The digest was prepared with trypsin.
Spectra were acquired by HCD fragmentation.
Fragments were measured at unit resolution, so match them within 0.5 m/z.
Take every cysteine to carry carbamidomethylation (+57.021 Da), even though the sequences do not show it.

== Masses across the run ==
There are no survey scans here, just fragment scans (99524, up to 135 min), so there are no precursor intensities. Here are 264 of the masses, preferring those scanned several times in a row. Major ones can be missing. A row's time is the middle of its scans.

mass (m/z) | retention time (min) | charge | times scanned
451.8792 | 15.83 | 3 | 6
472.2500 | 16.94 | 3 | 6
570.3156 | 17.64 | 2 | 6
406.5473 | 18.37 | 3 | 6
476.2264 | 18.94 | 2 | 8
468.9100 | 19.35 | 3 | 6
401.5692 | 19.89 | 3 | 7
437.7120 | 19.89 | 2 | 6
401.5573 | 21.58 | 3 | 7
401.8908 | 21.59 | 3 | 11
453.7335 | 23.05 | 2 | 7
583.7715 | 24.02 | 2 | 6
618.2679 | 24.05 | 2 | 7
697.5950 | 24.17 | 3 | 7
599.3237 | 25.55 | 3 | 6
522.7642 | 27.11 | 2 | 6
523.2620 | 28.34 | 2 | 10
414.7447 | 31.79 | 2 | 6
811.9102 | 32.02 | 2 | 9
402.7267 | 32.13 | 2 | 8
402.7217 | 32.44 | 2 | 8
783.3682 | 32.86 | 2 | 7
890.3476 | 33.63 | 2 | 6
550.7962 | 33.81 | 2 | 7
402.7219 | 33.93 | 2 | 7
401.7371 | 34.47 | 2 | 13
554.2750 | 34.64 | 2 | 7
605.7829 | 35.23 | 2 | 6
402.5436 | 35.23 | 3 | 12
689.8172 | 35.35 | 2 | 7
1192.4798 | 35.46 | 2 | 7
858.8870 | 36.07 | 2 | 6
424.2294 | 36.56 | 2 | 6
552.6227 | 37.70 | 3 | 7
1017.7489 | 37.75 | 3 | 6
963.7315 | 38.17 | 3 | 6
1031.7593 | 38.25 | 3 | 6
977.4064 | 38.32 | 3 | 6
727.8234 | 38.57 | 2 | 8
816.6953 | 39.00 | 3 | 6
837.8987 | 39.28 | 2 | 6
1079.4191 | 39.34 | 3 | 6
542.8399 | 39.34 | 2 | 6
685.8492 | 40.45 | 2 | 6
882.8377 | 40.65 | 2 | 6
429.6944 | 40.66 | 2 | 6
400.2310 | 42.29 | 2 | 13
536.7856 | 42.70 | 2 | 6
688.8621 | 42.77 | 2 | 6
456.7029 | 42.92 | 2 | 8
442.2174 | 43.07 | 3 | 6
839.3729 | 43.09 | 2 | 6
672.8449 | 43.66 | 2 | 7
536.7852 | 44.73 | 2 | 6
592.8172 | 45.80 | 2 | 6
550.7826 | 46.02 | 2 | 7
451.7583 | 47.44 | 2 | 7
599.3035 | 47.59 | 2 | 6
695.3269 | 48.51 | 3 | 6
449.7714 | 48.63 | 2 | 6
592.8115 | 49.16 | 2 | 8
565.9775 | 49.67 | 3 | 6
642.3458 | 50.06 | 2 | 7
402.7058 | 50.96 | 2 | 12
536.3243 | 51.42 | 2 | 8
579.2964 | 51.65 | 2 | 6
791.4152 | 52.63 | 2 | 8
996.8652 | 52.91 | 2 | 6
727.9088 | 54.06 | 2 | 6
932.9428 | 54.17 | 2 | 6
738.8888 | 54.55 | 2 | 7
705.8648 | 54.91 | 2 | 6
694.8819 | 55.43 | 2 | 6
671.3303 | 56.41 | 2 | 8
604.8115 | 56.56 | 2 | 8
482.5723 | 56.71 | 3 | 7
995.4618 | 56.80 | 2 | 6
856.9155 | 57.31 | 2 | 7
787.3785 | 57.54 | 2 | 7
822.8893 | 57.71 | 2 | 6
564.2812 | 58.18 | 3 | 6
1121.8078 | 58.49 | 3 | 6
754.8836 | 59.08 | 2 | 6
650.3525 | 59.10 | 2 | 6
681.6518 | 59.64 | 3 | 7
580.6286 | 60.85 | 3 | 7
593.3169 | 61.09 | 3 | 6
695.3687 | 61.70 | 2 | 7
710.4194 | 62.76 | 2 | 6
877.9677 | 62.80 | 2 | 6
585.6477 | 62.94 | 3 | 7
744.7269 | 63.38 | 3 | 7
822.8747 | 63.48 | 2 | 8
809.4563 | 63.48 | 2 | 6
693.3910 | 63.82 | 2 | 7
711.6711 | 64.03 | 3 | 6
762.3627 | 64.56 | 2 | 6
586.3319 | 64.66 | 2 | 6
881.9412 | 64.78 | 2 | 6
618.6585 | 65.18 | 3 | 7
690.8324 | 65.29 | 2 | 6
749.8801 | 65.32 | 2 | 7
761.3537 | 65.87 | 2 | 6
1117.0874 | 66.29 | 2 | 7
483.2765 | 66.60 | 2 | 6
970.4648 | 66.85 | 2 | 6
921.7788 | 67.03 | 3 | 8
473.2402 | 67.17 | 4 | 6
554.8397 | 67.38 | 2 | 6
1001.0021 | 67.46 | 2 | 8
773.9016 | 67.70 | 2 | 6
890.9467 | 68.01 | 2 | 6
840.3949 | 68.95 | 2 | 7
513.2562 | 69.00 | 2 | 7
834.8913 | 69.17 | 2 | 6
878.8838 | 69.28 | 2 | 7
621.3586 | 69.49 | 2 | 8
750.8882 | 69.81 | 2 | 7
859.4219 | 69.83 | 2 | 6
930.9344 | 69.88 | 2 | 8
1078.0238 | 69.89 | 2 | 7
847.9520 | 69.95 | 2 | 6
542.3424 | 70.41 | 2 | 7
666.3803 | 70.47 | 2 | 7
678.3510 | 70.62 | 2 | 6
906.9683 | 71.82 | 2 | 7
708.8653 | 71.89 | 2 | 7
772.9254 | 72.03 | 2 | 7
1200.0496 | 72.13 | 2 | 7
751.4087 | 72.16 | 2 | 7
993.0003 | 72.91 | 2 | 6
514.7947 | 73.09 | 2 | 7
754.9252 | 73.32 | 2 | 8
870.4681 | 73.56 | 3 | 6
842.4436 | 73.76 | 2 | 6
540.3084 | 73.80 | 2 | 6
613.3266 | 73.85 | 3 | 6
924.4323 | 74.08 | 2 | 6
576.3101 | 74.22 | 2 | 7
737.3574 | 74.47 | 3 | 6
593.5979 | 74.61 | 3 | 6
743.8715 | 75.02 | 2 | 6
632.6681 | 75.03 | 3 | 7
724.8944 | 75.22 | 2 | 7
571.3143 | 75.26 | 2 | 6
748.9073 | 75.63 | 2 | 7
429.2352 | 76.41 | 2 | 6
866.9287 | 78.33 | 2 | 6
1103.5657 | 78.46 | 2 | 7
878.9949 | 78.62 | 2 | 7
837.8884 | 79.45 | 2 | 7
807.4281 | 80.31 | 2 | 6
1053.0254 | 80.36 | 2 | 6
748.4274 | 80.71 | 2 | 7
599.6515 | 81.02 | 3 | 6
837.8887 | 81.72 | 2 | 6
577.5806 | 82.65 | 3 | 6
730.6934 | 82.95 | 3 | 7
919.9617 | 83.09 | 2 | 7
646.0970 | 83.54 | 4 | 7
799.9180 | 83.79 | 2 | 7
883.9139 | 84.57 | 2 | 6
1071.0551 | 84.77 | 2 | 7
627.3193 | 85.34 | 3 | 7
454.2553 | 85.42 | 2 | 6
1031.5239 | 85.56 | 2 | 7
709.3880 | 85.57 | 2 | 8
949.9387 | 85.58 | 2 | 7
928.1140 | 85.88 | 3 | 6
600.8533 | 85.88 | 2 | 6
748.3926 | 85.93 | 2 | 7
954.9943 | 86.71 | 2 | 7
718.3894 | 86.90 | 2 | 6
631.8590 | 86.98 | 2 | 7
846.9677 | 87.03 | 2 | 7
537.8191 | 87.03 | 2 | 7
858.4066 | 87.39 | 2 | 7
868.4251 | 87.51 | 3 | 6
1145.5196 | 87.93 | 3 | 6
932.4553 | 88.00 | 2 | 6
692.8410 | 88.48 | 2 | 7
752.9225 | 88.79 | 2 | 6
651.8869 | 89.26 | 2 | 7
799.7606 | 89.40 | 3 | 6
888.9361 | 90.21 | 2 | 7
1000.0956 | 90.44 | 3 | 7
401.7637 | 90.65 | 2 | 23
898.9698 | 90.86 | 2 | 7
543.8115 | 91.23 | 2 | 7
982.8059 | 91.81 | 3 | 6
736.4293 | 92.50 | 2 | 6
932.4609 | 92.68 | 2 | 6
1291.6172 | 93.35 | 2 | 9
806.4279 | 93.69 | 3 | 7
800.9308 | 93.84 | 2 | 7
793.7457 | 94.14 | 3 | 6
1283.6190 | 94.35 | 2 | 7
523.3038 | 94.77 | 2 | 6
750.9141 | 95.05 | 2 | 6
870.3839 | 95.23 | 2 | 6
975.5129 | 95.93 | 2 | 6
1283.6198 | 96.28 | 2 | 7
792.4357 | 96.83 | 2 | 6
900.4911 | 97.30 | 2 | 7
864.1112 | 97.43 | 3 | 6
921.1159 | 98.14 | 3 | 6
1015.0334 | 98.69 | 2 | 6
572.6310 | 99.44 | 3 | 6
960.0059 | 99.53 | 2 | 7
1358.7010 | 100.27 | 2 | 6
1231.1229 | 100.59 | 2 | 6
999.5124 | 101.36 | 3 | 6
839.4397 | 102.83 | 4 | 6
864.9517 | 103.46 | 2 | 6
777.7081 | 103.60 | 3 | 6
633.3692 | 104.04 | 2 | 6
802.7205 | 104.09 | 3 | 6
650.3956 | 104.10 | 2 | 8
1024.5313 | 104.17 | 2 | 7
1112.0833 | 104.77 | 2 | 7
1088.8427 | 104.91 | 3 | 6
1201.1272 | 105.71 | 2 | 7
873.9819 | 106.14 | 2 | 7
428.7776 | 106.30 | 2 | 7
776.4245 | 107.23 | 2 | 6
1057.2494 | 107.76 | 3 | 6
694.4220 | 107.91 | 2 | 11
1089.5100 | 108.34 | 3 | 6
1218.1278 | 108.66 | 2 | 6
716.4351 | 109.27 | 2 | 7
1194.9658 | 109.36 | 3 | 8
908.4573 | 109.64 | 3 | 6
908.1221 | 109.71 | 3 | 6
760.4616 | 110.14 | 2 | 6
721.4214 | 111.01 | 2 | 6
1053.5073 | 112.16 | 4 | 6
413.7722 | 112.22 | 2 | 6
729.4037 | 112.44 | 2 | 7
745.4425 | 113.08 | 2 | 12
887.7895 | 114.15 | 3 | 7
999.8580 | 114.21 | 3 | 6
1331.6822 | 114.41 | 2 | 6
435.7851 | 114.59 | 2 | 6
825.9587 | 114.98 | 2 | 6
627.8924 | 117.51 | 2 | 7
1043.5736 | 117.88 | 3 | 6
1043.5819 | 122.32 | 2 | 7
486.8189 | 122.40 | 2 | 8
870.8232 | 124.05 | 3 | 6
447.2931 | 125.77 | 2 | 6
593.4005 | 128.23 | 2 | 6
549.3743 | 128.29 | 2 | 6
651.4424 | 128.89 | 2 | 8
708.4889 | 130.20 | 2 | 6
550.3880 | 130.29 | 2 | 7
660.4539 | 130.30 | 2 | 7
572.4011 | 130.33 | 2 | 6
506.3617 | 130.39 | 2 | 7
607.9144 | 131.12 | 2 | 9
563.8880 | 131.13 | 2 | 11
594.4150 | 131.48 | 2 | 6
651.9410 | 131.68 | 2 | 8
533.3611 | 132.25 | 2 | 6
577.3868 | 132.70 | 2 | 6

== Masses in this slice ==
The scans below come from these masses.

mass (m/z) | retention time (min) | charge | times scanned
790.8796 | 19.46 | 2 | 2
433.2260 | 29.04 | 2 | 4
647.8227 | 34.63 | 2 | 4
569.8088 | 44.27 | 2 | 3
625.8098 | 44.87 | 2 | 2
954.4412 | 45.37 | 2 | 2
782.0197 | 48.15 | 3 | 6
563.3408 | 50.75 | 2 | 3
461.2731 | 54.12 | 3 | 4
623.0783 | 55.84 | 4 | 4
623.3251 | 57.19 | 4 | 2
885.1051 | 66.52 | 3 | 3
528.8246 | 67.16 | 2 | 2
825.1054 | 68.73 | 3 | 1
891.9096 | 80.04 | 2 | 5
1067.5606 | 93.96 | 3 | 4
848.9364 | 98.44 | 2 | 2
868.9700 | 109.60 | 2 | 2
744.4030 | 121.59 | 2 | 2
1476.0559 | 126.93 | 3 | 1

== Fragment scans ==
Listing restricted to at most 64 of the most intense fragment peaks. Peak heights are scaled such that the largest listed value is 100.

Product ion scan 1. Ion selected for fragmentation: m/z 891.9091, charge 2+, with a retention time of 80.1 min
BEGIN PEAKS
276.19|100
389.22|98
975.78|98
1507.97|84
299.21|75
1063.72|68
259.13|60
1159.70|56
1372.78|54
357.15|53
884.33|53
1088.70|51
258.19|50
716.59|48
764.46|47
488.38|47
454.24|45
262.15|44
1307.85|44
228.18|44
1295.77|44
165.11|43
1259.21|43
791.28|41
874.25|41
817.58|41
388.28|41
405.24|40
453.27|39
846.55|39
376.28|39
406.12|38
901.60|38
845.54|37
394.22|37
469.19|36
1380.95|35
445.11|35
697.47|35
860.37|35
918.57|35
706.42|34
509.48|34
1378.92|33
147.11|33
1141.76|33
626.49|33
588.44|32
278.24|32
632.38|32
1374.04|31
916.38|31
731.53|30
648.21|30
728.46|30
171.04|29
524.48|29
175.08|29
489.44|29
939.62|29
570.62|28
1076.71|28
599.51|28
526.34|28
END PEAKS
Plausible peptides:
#1 M(ox)QEADEAFEVEVLEK (0.99)
Explained peaks:
147.11  y1
389.22  y3
488.38  y4
716.59  y6
845.54  y7
1063.72  y9
1307.85  y11
1378.92  y12
1507.97  y13
405.24  b3
791.28  b7
1295.77  b11
599.51  y5-H2O
388.28  b3-NH3
276.19  b2 or y2

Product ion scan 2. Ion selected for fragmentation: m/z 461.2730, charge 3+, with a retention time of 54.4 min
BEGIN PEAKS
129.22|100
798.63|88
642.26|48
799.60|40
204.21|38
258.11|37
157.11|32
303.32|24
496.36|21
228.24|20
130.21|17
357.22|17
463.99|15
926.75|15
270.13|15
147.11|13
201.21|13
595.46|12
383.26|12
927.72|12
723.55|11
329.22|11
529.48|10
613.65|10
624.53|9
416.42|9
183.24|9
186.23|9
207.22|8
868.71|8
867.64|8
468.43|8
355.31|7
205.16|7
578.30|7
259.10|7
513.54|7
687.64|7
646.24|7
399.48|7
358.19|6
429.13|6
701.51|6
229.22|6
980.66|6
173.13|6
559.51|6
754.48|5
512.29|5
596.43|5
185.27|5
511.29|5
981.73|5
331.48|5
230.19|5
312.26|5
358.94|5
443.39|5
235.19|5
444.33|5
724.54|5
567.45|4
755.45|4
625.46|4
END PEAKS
Plausible peptides:
#1 VGAEVKPGDILVGK (0.99)
Explained peaks:
147.11  y1
204.21  y2
303.32  y3
416.42  y4
529.48  y5
701.51  y7
798.63  y8
926.75  y9
463.99  y9^2
513.54  y10^2
613.65  y12^2
642.26  y13^2
157.11  b2
228.24  b3
357.22  b4
186.23  y2-H2O
567.45  b6-NH3
329.22  a4
129.22  a2 or y1-H2O
799.60  y8 isotope

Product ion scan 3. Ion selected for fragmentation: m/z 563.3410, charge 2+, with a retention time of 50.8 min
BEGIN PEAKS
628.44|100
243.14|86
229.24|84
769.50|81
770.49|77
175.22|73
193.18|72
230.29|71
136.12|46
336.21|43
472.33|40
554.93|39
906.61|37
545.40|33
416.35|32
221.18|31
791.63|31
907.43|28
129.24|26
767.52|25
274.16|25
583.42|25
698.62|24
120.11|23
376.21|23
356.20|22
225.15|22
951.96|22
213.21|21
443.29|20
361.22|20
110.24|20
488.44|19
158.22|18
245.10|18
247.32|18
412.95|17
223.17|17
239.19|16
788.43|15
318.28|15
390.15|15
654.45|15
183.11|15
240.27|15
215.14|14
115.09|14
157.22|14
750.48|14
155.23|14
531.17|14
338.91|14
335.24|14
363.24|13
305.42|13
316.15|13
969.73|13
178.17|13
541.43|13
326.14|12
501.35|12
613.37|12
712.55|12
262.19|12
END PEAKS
Plausible peptides:
#1 RGLTPEILAR (0.98)
Explained peaks:
175.22  y1
472.33  y4
698.62  y6
969.73  y9
654.45  b6
767.52  b7
157.22  y1-H2O
158.22  y1-NH3
583.42  y5-H2O
750.48  b7-NH3
129.24  a1

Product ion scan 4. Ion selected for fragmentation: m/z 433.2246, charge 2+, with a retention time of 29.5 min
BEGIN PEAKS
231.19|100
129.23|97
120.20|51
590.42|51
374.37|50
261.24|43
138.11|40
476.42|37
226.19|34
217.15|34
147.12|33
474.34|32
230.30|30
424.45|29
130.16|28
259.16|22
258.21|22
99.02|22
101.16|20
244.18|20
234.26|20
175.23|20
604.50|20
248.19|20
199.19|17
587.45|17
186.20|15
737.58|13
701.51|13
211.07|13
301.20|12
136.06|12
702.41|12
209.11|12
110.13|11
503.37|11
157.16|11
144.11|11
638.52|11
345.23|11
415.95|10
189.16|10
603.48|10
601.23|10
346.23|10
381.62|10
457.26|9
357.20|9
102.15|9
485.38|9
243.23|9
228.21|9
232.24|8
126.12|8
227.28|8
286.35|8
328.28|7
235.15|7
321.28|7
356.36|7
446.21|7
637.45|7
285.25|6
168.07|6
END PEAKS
Plausible peptides:
#1 QFSELNK (0.99)
Explained peaks:
147.12  y1
261.24  y2
374.37  y3
503.37  y4
590.42  y5
737.58  y6
129.23  y1-H2O
244.18  y2-NH3
356.36  y3-H2O
485.38  y4-H2O
258.21  b2-H2O
259.16  b2-NH3
345.23  b3-H2O
474.34  b4-H2O
587.45  b5-H2O
101.16  a1
248.19  a2
243.23  y2-H2O or y4-H2O^2
424.45  precursor-H2O^2
120.20  immonium F

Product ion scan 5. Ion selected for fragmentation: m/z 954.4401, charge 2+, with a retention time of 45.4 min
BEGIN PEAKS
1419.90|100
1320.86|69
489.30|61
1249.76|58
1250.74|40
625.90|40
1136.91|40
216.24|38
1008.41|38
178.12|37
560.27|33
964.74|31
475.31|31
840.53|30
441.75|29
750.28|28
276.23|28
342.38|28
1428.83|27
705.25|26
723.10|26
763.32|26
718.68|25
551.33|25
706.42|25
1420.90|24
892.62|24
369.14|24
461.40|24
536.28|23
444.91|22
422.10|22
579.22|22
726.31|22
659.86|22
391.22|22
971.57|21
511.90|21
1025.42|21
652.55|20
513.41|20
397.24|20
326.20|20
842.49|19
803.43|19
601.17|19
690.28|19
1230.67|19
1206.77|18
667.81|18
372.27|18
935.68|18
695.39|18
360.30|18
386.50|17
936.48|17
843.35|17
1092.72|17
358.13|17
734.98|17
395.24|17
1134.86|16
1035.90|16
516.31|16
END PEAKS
Plausible peptides:
#1 M(ox)QNVVALQDSTSEEGQR (0.99)
Explained peaks:
360.30  y3
705.25  y6
1008.41  y9
1136.91  y10
1249.76  y11
1320.86  y12
1419.90  y13
276.23  b2
342.38  y3-H2O
372.27  b3-H2O
461.40  a4
489.30  y4 or b4
1250.74  y11 isotope
1420.90  y13 isotope

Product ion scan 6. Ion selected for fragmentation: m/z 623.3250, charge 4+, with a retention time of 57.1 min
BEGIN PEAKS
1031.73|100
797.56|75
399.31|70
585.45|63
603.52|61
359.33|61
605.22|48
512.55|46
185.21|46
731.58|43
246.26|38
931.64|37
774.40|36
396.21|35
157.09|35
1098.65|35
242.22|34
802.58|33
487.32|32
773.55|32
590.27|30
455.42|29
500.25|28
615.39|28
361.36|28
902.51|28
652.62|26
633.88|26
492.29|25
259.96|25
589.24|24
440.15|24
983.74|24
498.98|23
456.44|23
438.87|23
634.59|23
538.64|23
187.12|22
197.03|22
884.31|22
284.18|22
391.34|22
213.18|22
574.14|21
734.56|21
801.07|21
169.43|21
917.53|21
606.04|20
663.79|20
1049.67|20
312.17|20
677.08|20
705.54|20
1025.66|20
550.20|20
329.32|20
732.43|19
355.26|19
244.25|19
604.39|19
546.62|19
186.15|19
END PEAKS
Plausible peptides:
#1 IQM(ox)LASHNLLSPAN(deam)GEPNVKPSR (0.95)
Explained peaks:
359.33  y3
487.32  y4
797.56  y7
983.74  y9
1098.65  y10
585.45  y11^2
633.88  y12^2
242.22  b2
652.62  b12-H2O^2
361.36  a3
244.25  y2-H2O or y4^2
399.31  b7^2 or y7^2

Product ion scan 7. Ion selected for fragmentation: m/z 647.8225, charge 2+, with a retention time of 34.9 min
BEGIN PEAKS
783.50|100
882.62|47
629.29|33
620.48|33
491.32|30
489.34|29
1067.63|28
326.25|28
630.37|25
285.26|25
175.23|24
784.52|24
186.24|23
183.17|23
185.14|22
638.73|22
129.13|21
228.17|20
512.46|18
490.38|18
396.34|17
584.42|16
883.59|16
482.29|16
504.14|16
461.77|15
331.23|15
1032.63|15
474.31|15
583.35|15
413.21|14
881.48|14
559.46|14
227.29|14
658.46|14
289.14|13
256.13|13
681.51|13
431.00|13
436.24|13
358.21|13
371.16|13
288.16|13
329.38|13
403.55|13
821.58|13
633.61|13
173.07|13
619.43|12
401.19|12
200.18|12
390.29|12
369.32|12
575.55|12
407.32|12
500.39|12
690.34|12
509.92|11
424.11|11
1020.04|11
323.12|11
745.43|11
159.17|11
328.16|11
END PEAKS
Plausible peptides:
#1 LNGQVYETSAGR (0.99)
Explained peaks:
175.23  y1
390.29  y4
491.32  y5
620.48  y6
783.50  y7
882.62  y8
1067.63  y10
228.17  b2
285.26  b3
413.21  b4
512.46  b5
474.31  y5-NH3
396.34  b4-NH3
658.46  b6-NH3
200.18  a2
784.52  y7 isotope
883.59  y8 isotope

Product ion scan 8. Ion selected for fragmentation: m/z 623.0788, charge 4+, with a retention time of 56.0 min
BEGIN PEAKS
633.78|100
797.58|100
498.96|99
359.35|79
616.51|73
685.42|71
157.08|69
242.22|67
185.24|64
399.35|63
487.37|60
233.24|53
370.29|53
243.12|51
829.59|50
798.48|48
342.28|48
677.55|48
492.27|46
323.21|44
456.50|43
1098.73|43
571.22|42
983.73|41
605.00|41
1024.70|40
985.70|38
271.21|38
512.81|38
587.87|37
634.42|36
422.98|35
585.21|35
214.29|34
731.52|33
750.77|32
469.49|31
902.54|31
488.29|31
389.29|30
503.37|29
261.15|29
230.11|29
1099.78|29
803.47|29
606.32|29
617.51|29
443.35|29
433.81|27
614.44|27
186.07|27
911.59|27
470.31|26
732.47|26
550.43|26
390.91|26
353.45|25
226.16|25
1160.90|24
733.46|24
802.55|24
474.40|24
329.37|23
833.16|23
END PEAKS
Against scan 6, the neutral mass is about 0.98 Da lighter. Shared peaks include scan 6's b2, y3, y4, y7, y9, y11^2 and y12^2.
Plausible peptides:
#1 IQM(ox)LASHNLLSPANGEPNVKPSR (0.90)
Explained peaks:
359.35  y3
487.37  y4
797.58  y7
983.73  y9
585.21  y11^2
633.78  y12^2
422.98  y12^3
242.22  b2
389.29  b3
911.59  b8
456.50  b8^2
1024.70  b9
214.29  a2
474.40  a4
399.35  b7^2 or y7^2
798.48  y7 isotope

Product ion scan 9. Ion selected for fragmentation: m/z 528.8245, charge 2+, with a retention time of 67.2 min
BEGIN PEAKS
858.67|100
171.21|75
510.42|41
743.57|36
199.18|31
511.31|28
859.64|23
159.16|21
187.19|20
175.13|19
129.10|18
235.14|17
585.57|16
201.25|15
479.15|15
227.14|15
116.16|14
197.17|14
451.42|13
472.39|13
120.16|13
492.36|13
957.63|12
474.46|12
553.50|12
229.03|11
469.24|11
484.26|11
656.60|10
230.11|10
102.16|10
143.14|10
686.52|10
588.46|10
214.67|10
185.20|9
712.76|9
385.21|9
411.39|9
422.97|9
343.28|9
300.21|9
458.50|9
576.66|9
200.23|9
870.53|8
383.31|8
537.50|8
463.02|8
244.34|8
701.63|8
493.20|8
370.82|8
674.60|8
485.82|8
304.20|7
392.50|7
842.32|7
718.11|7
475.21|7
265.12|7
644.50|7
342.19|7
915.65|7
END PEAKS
Plausible peptides:
#1 VVDGTLALIR (0.99)
Explained peaks:
175.13  y1
585.57  y5
686.52  y6
743.57  y7
858.67  y8
957.63  y9
199.18  b2
656.60  b7
383.31  y3-H2O
171.21  a2
343.28  a4
472.39  y4 or b5
859.64  y8 isotope

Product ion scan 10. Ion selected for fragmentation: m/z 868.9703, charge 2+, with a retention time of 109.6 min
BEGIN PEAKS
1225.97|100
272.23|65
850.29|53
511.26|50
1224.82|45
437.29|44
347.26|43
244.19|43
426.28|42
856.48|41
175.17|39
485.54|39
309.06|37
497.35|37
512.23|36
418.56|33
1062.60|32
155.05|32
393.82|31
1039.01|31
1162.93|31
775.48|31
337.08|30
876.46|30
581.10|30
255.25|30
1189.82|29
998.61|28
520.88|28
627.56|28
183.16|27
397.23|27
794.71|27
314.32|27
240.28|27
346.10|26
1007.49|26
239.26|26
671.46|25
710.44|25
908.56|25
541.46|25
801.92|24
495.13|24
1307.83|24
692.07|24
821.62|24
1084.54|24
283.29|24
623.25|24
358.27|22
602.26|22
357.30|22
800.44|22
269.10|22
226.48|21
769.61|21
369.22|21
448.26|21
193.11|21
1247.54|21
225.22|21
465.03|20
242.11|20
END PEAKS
Plausible peptides:
#1 EAPGLTGIVVGLGWDPR (0.90)
Explained peaks:
175.17  y1
272.23  y2
800.44  y7
998.61  y9
692.07  y13^2
369.22  y3-H2O
183.16  b2-H2O
337.08  b4-H2O

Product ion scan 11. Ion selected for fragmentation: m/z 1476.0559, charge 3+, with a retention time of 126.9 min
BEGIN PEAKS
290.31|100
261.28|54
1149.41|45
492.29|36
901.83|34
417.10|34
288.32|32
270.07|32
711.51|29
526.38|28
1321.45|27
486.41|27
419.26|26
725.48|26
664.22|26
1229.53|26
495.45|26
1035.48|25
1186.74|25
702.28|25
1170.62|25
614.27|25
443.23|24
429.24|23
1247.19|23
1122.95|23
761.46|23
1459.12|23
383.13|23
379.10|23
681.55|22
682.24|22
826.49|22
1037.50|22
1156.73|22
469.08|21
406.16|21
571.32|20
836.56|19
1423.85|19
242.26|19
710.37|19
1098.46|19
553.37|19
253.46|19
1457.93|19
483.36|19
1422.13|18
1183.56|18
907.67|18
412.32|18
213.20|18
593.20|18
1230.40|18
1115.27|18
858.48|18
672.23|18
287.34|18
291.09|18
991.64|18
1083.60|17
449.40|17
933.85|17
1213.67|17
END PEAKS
Plausible peptides: unidentified

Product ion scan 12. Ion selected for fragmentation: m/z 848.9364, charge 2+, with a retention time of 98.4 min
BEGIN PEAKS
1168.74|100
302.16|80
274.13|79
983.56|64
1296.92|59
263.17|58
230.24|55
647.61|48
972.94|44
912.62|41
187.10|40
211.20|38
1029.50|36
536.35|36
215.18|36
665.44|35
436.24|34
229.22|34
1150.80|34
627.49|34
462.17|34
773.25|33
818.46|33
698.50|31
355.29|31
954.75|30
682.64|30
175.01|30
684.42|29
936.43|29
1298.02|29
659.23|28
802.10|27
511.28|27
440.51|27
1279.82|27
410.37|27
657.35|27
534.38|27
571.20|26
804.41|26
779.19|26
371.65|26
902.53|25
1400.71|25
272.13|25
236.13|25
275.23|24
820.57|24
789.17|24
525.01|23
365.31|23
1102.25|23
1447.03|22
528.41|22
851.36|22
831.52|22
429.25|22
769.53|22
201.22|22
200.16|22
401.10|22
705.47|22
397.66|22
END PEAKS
Plausible peptides:
#1 DWVQNADVAALEPLR (0.99)
Explained peaks:
627.49  y5
698.50  y6
769.53  y7
983.56  y9
1168.74  y11
1296.92  y12
302.16  b2
1279.82  y12-NH3
511.28  b4-H2O
274.13  a2
1298.02  y12 isotope

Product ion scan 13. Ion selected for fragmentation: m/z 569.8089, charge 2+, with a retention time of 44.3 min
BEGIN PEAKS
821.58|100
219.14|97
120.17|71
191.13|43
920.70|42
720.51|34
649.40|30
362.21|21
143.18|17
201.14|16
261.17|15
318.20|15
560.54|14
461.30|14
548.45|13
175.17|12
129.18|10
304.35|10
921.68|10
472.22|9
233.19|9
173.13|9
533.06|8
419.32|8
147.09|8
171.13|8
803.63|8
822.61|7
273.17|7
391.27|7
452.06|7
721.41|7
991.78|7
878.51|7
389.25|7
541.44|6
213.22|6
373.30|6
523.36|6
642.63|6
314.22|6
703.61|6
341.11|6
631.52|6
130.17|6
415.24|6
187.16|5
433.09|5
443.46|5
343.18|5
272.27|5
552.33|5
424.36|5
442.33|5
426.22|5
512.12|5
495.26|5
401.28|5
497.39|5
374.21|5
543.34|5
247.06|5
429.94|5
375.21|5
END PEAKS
Plausible peptides:
#1 FAVTATSVTNK (0.99)
Explained peaks:
147.09  y1
261.17  y2
362.21  y3
461.30  y4
548.45  y5
649.40  y6
720.51  y7
821.58  y8
920.70  y9
219.14  b2
318.20  b3
419.32  b4
878.51  b9
129.18  y1-H2O
201.14  b2-H2O
401.28  b4-H2O
472.22  b5-H2O
191.13  a2
391.27  a4
721.41  y7 isotope
822.61  y8 isotope
921.68  y9 isotope

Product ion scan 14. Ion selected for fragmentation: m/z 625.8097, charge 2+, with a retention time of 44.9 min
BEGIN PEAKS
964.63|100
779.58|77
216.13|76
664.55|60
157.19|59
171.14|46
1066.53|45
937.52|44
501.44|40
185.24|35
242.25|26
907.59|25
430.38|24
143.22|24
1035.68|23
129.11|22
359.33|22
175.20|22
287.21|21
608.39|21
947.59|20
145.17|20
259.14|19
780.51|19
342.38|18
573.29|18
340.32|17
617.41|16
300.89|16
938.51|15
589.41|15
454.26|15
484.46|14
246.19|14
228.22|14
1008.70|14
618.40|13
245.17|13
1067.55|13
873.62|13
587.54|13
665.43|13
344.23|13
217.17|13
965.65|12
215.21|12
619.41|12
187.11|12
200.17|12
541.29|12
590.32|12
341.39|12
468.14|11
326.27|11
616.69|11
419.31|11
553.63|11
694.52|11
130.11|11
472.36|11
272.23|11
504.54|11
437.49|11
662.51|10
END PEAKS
Plausible peptides:
#1 SGAAGQDYAALAR (0.99)
Explained peaks:
175.20  y1
246.19  y2
359.33  y3
430.38  y4
501.44  y5
664.55  y6
779.58  y7
907.59  y8
964.63  y9
1035.68  y10
145.17  b2
216.13  b3
287.21  b4
344.23  b5
472.36  b6
157.19  y1-H2O
228.22  y2-H2O
947.59  y9-NH3
326.27  b5-H2O
454.26  b6-H2O or y8^2
665.43  y6 isotope
780.51  y7 isotope
965.65  y9 isotope

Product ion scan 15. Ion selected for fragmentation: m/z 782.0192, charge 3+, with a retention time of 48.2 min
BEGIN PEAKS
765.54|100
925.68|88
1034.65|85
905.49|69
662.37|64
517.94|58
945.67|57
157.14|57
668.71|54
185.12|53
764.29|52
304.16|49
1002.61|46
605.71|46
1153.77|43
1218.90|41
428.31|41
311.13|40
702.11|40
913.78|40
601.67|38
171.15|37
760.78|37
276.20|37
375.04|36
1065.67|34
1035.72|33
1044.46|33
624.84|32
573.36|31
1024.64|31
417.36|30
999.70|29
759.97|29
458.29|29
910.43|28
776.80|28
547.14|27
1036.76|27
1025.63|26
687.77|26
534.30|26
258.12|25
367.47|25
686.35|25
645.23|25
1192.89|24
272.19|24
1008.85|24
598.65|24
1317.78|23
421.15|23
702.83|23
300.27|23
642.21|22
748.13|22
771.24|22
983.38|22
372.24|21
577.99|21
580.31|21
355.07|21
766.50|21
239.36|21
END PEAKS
Plausible peptides:
#1 EQAEGLM(ox)HAAHEVCPYSAATR (0.99)
Explained peaks:
276.20  y2
668.71  y6
765.54  y7
925.68  y8
1024.64  y9
1153.77  y10
573.36  y15^3
1008.85  y18^2
1044.46  y19^2
458.29  b4
983.38  b9
999.70  b18^2 or y18-H2O^2
766.50  y7 isotope

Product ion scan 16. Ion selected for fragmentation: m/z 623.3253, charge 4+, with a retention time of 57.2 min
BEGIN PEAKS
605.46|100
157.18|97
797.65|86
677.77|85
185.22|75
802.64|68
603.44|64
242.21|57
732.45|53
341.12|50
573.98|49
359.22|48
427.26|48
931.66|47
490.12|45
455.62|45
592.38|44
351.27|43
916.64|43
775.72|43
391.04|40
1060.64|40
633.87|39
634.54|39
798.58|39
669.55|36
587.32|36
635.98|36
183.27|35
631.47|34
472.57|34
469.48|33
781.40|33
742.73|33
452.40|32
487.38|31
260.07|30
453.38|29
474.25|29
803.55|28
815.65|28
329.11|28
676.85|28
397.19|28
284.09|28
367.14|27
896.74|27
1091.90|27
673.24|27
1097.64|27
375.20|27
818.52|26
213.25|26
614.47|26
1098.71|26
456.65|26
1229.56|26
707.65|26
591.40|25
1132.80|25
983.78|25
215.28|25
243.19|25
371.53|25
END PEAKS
Same precursor as scan 6 and at about the same time. The peaks in common include that scan's b2, y3, y4, y7, y9 and y12^2.
Plausible peptides:
#1 IQM(ox)LASHNLLSPAN(deam)GEPNVKPSR (0.55)
#2 IQM(ox)LASHNLLSPANGEPN(deam)VKPSR (0.15)
#3 IQM(ox)LASHN(deam)LLSPANGEPNVKPSR (0.10)
Same sequence; the site is what is uncertain.
Explained peaks, taking the likeliest candidate:
359.22  y3
487.38  y4
797.65  y7
983.78  y9
633.87  y12^2
677.77  y13^2
242.21  b2
157.18  y1-H2O
798.58  y7 isotope

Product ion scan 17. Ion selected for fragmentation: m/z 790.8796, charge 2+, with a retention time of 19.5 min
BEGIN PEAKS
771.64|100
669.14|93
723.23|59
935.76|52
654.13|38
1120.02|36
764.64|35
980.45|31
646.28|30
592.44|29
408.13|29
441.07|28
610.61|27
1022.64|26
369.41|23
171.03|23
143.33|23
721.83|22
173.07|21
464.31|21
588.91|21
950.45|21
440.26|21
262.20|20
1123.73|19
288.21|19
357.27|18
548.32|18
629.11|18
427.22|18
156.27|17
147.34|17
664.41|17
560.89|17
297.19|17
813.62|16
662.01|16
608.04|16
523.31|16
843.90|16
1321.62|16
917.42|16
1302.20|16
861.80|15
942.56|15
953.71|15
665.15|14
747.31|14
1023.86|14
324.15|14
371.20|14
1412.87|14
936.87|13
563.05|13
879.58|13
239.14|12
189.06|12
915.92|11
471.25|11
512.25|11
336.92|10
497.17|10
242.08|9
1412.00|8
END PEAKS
Plausible peptides:
#1 AVATDTSGNTAQTTSR (0.99)
Explained peaks:
262.20  y2
464.31  y4
592.44  y5
764.64  y7
935.76  y9
1022.64  y10
1123.73  y11
171.03  b2
242.08  b3
646.28  b7
440.26  b5-H2O
143.33  a2
936.87  y9 isotope

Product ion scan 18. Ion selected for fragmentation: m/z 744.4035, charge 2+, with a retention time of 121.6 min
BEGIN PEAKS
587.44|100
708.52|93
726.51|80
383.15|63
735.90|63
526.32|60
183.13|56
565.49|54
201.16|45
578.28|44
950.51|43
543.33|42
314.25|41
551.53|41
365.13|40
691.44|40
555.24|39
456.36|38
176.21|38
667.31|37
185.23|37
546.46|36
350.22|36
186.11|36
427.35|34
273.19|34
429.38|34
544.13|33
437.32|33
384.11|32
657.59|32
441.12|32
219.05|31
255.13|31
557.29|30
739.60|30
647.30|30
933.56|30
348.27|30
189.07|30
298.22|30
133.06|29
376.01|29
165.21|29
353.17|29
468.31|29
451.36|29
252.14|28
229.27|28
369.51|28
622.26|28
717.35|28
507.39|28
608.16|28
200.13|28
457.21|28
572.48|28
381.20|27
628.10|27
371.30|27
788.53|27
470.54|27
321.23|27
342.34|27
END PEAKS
Plausible peptides:
#1 LALEVFDLPATEGL (0.90)
Explained peaks:
189.07  y2
587.44  y6
185.23  b2
298.22  b3
427.35  b4
526.32  b5
788.53  b7
735.90  precursor-H2O^2

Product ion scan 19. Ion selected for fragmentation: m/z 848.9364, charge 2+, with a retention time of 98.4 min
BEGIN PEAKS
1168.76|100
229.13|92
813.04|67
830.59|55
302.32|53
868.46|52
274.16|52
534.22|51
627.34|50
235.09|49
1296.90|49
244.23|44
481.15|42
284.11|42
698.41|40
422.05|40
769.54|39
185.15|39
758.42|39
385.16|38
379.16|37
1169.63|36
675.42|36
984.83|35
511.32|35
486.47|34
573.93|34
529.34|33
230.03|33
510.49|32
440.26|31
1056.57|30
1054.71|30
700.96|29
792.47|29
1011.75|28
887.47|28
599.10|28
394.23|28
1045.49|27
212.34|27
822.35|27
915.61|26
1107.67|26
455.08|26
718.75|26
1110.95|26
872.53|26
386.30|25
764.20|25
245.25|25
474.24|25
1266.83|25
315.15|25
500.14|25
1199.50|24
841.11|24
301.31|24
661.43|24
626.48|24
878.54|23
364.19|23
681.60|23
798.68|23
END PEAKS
The same precursor as scan 12 and at about the same time. Recurring here: scan 12's b2, y5, y6, y7, y11 and y12.
Plausible peptides:
#1 DWVQNADVAALEPLR (0.99)
Explained peaks:
385.16  y3
627.34  y5
698.41  y6
769.54  y7
868.46  y8
1054.71  y10
1168.76  y11
1296.90  y12
302.32  b2
529.34  b4
284.11  b2-H2O
511.32  b4-H2O
626.48  b5-NH3
274.16  a2
1169.63  y11 isotope

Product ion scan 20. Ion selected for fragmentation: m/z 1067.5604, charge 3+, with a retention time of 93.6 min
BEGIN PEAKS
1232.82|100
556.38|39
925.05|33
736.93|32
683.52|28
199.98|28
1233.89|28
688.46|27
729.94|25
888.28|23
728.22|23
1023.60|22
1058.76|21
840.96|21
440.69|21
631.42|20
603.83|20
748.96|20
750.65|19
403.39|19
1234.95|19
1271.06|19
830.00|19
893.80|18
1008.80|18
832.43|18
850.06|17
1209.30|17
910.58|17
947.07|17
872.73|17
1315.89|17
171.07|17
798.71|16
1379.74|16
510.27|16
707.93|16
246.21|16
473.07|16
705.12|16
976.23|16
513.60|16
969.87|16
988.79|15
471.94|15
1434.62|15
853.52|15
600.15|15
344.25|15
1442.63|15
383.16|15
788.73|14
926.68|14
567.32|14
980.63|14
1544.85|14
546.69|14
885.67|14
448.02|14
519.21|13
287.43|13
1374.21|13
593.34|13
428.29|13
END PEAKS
Plausible peptides:
#1 GDTVSGGTKPATLETGAVVQVPLFVEQGTDVK (0.60)
Explained peaks:
246.21  y2
519.21  y5
1232.82  y11
893.80  y17^2
1008.80  y19^2
593.34  b13^2
736.93  b16^2
344.25  y3-NH3
556.38  b7-H2O
926.68  b20-H2O^2
976.23  b21-H2O^2
1233.89  y11 isotope

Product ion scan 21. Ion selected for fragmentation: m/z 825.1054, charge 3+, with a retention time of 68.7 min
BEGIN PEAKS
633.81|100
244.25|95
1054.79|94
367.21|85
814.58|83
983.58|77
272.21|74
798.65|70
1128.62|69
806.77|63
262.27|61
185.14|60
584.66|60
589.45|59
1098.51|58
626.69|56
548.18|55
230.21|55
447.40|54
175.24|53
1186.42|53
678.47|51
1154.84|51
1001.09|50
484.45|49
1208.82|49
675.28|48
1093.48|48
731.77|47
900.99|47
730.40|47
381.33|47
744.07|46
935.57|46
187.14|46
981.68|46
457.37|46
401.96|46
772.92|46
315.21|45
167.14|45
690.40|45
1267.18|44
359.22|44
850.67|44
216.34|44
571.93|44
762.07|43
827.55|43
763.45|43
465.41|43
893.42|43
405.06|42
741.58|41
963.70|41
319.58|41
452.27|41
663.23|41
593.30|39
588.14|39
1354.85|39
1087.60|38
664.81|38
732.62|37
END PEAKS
Compared with scan 8, this peptide measures about 15.99 Da lighter. The peaks in common include that scan's y3, y9 and y12^2.
Plausible peptides:
#1 IQMLASHNLLSPANGEPNVKPSR (0.90)
Explained peaks:
175.24  y1
262.27  y2
359.22  y3
983.58  y9
633.81  y12^2
1208.82  b11

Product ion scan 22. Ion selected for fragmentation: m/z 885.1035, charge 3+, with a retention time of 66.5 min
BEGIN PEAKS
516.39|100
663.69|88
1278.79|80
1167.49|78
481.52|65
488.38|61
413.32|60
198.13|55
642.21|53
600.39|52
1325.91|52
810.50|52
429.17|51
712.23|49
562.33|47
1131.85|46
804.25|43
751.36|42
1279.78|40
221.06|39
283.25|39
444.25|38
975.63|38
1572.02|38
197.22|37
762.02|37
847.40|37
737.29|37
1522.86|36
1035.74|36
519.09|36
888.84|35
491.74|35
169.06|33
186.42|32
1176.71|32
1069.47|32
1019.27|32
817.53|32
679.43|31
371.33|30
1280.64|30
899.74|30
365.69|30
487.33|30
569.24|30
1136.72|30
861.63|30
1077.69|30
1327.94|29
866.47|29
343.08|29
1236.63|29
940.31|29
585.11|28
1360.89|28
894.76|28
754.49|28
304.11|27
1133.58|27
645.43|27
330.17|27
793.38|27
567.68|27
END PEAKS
Plausible peptides:
#1 TVIHPDQVAAANSAFGVSDEQAQAAR (0.90)
Explained peaks:
516.39  y5
975.63  y9
488.38  y9^2
1131.85  y11
1278.79  y12
847.40  y17^2
481.52  b9^2
1522.86  b15
762.02  b15^2
1069.47  b21^2
645.43  b6-H2O
1279.78  y12 isotope

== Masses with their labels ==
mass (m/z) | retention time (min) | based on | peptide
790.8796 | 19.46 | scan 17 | AVATDTSGNTAQTTSR
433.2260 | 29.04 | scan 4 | QFSELNK
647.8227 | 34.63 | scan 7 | LNGQVYETSAGR
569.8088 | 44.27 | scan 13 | FAVTATSVTNK
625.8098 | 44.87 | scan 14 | SGAAGQDYAALAR
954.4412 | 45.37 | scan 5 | M(ox)QNVVALQDSTSEEGQR
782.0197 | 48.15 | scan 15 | EQAEGLM(ox)HAAHEVCPYSAATR
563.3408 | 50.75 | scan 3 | RGLTPEILAR
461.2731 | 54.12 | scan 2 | VGAEVKPGDILVGK
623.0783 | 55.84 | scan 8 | IQM(ox)LASHNLLSPANGEPNVKPSR
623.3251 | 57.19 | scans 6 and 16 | IQM(ox)LASHNLLSPAN(deam)GEPNVKPSR
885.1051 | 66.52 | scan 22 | TVIHPDQVAAANSAFGVSDEQAQAAR
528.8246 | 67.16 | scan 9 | VVDGTLALIR
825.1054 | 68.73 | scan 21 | IQMLASHNLLSPANGEPNVKPSR
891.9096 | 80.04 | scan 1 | M(ox)QEADEAFEVEVLEK
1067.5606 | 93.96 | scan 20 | GDTVSGGTKPATLETGAVVQVPLFVEQGTDVK (uncertain)
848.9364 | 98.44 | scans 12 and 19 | DWVQNADVAALEPLR
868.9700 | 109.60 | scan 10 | EAPGLTGIVVGLGWDPR
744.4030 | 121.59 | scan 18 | LALEVFDLPATEGL
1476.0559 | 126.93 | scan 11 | unassigned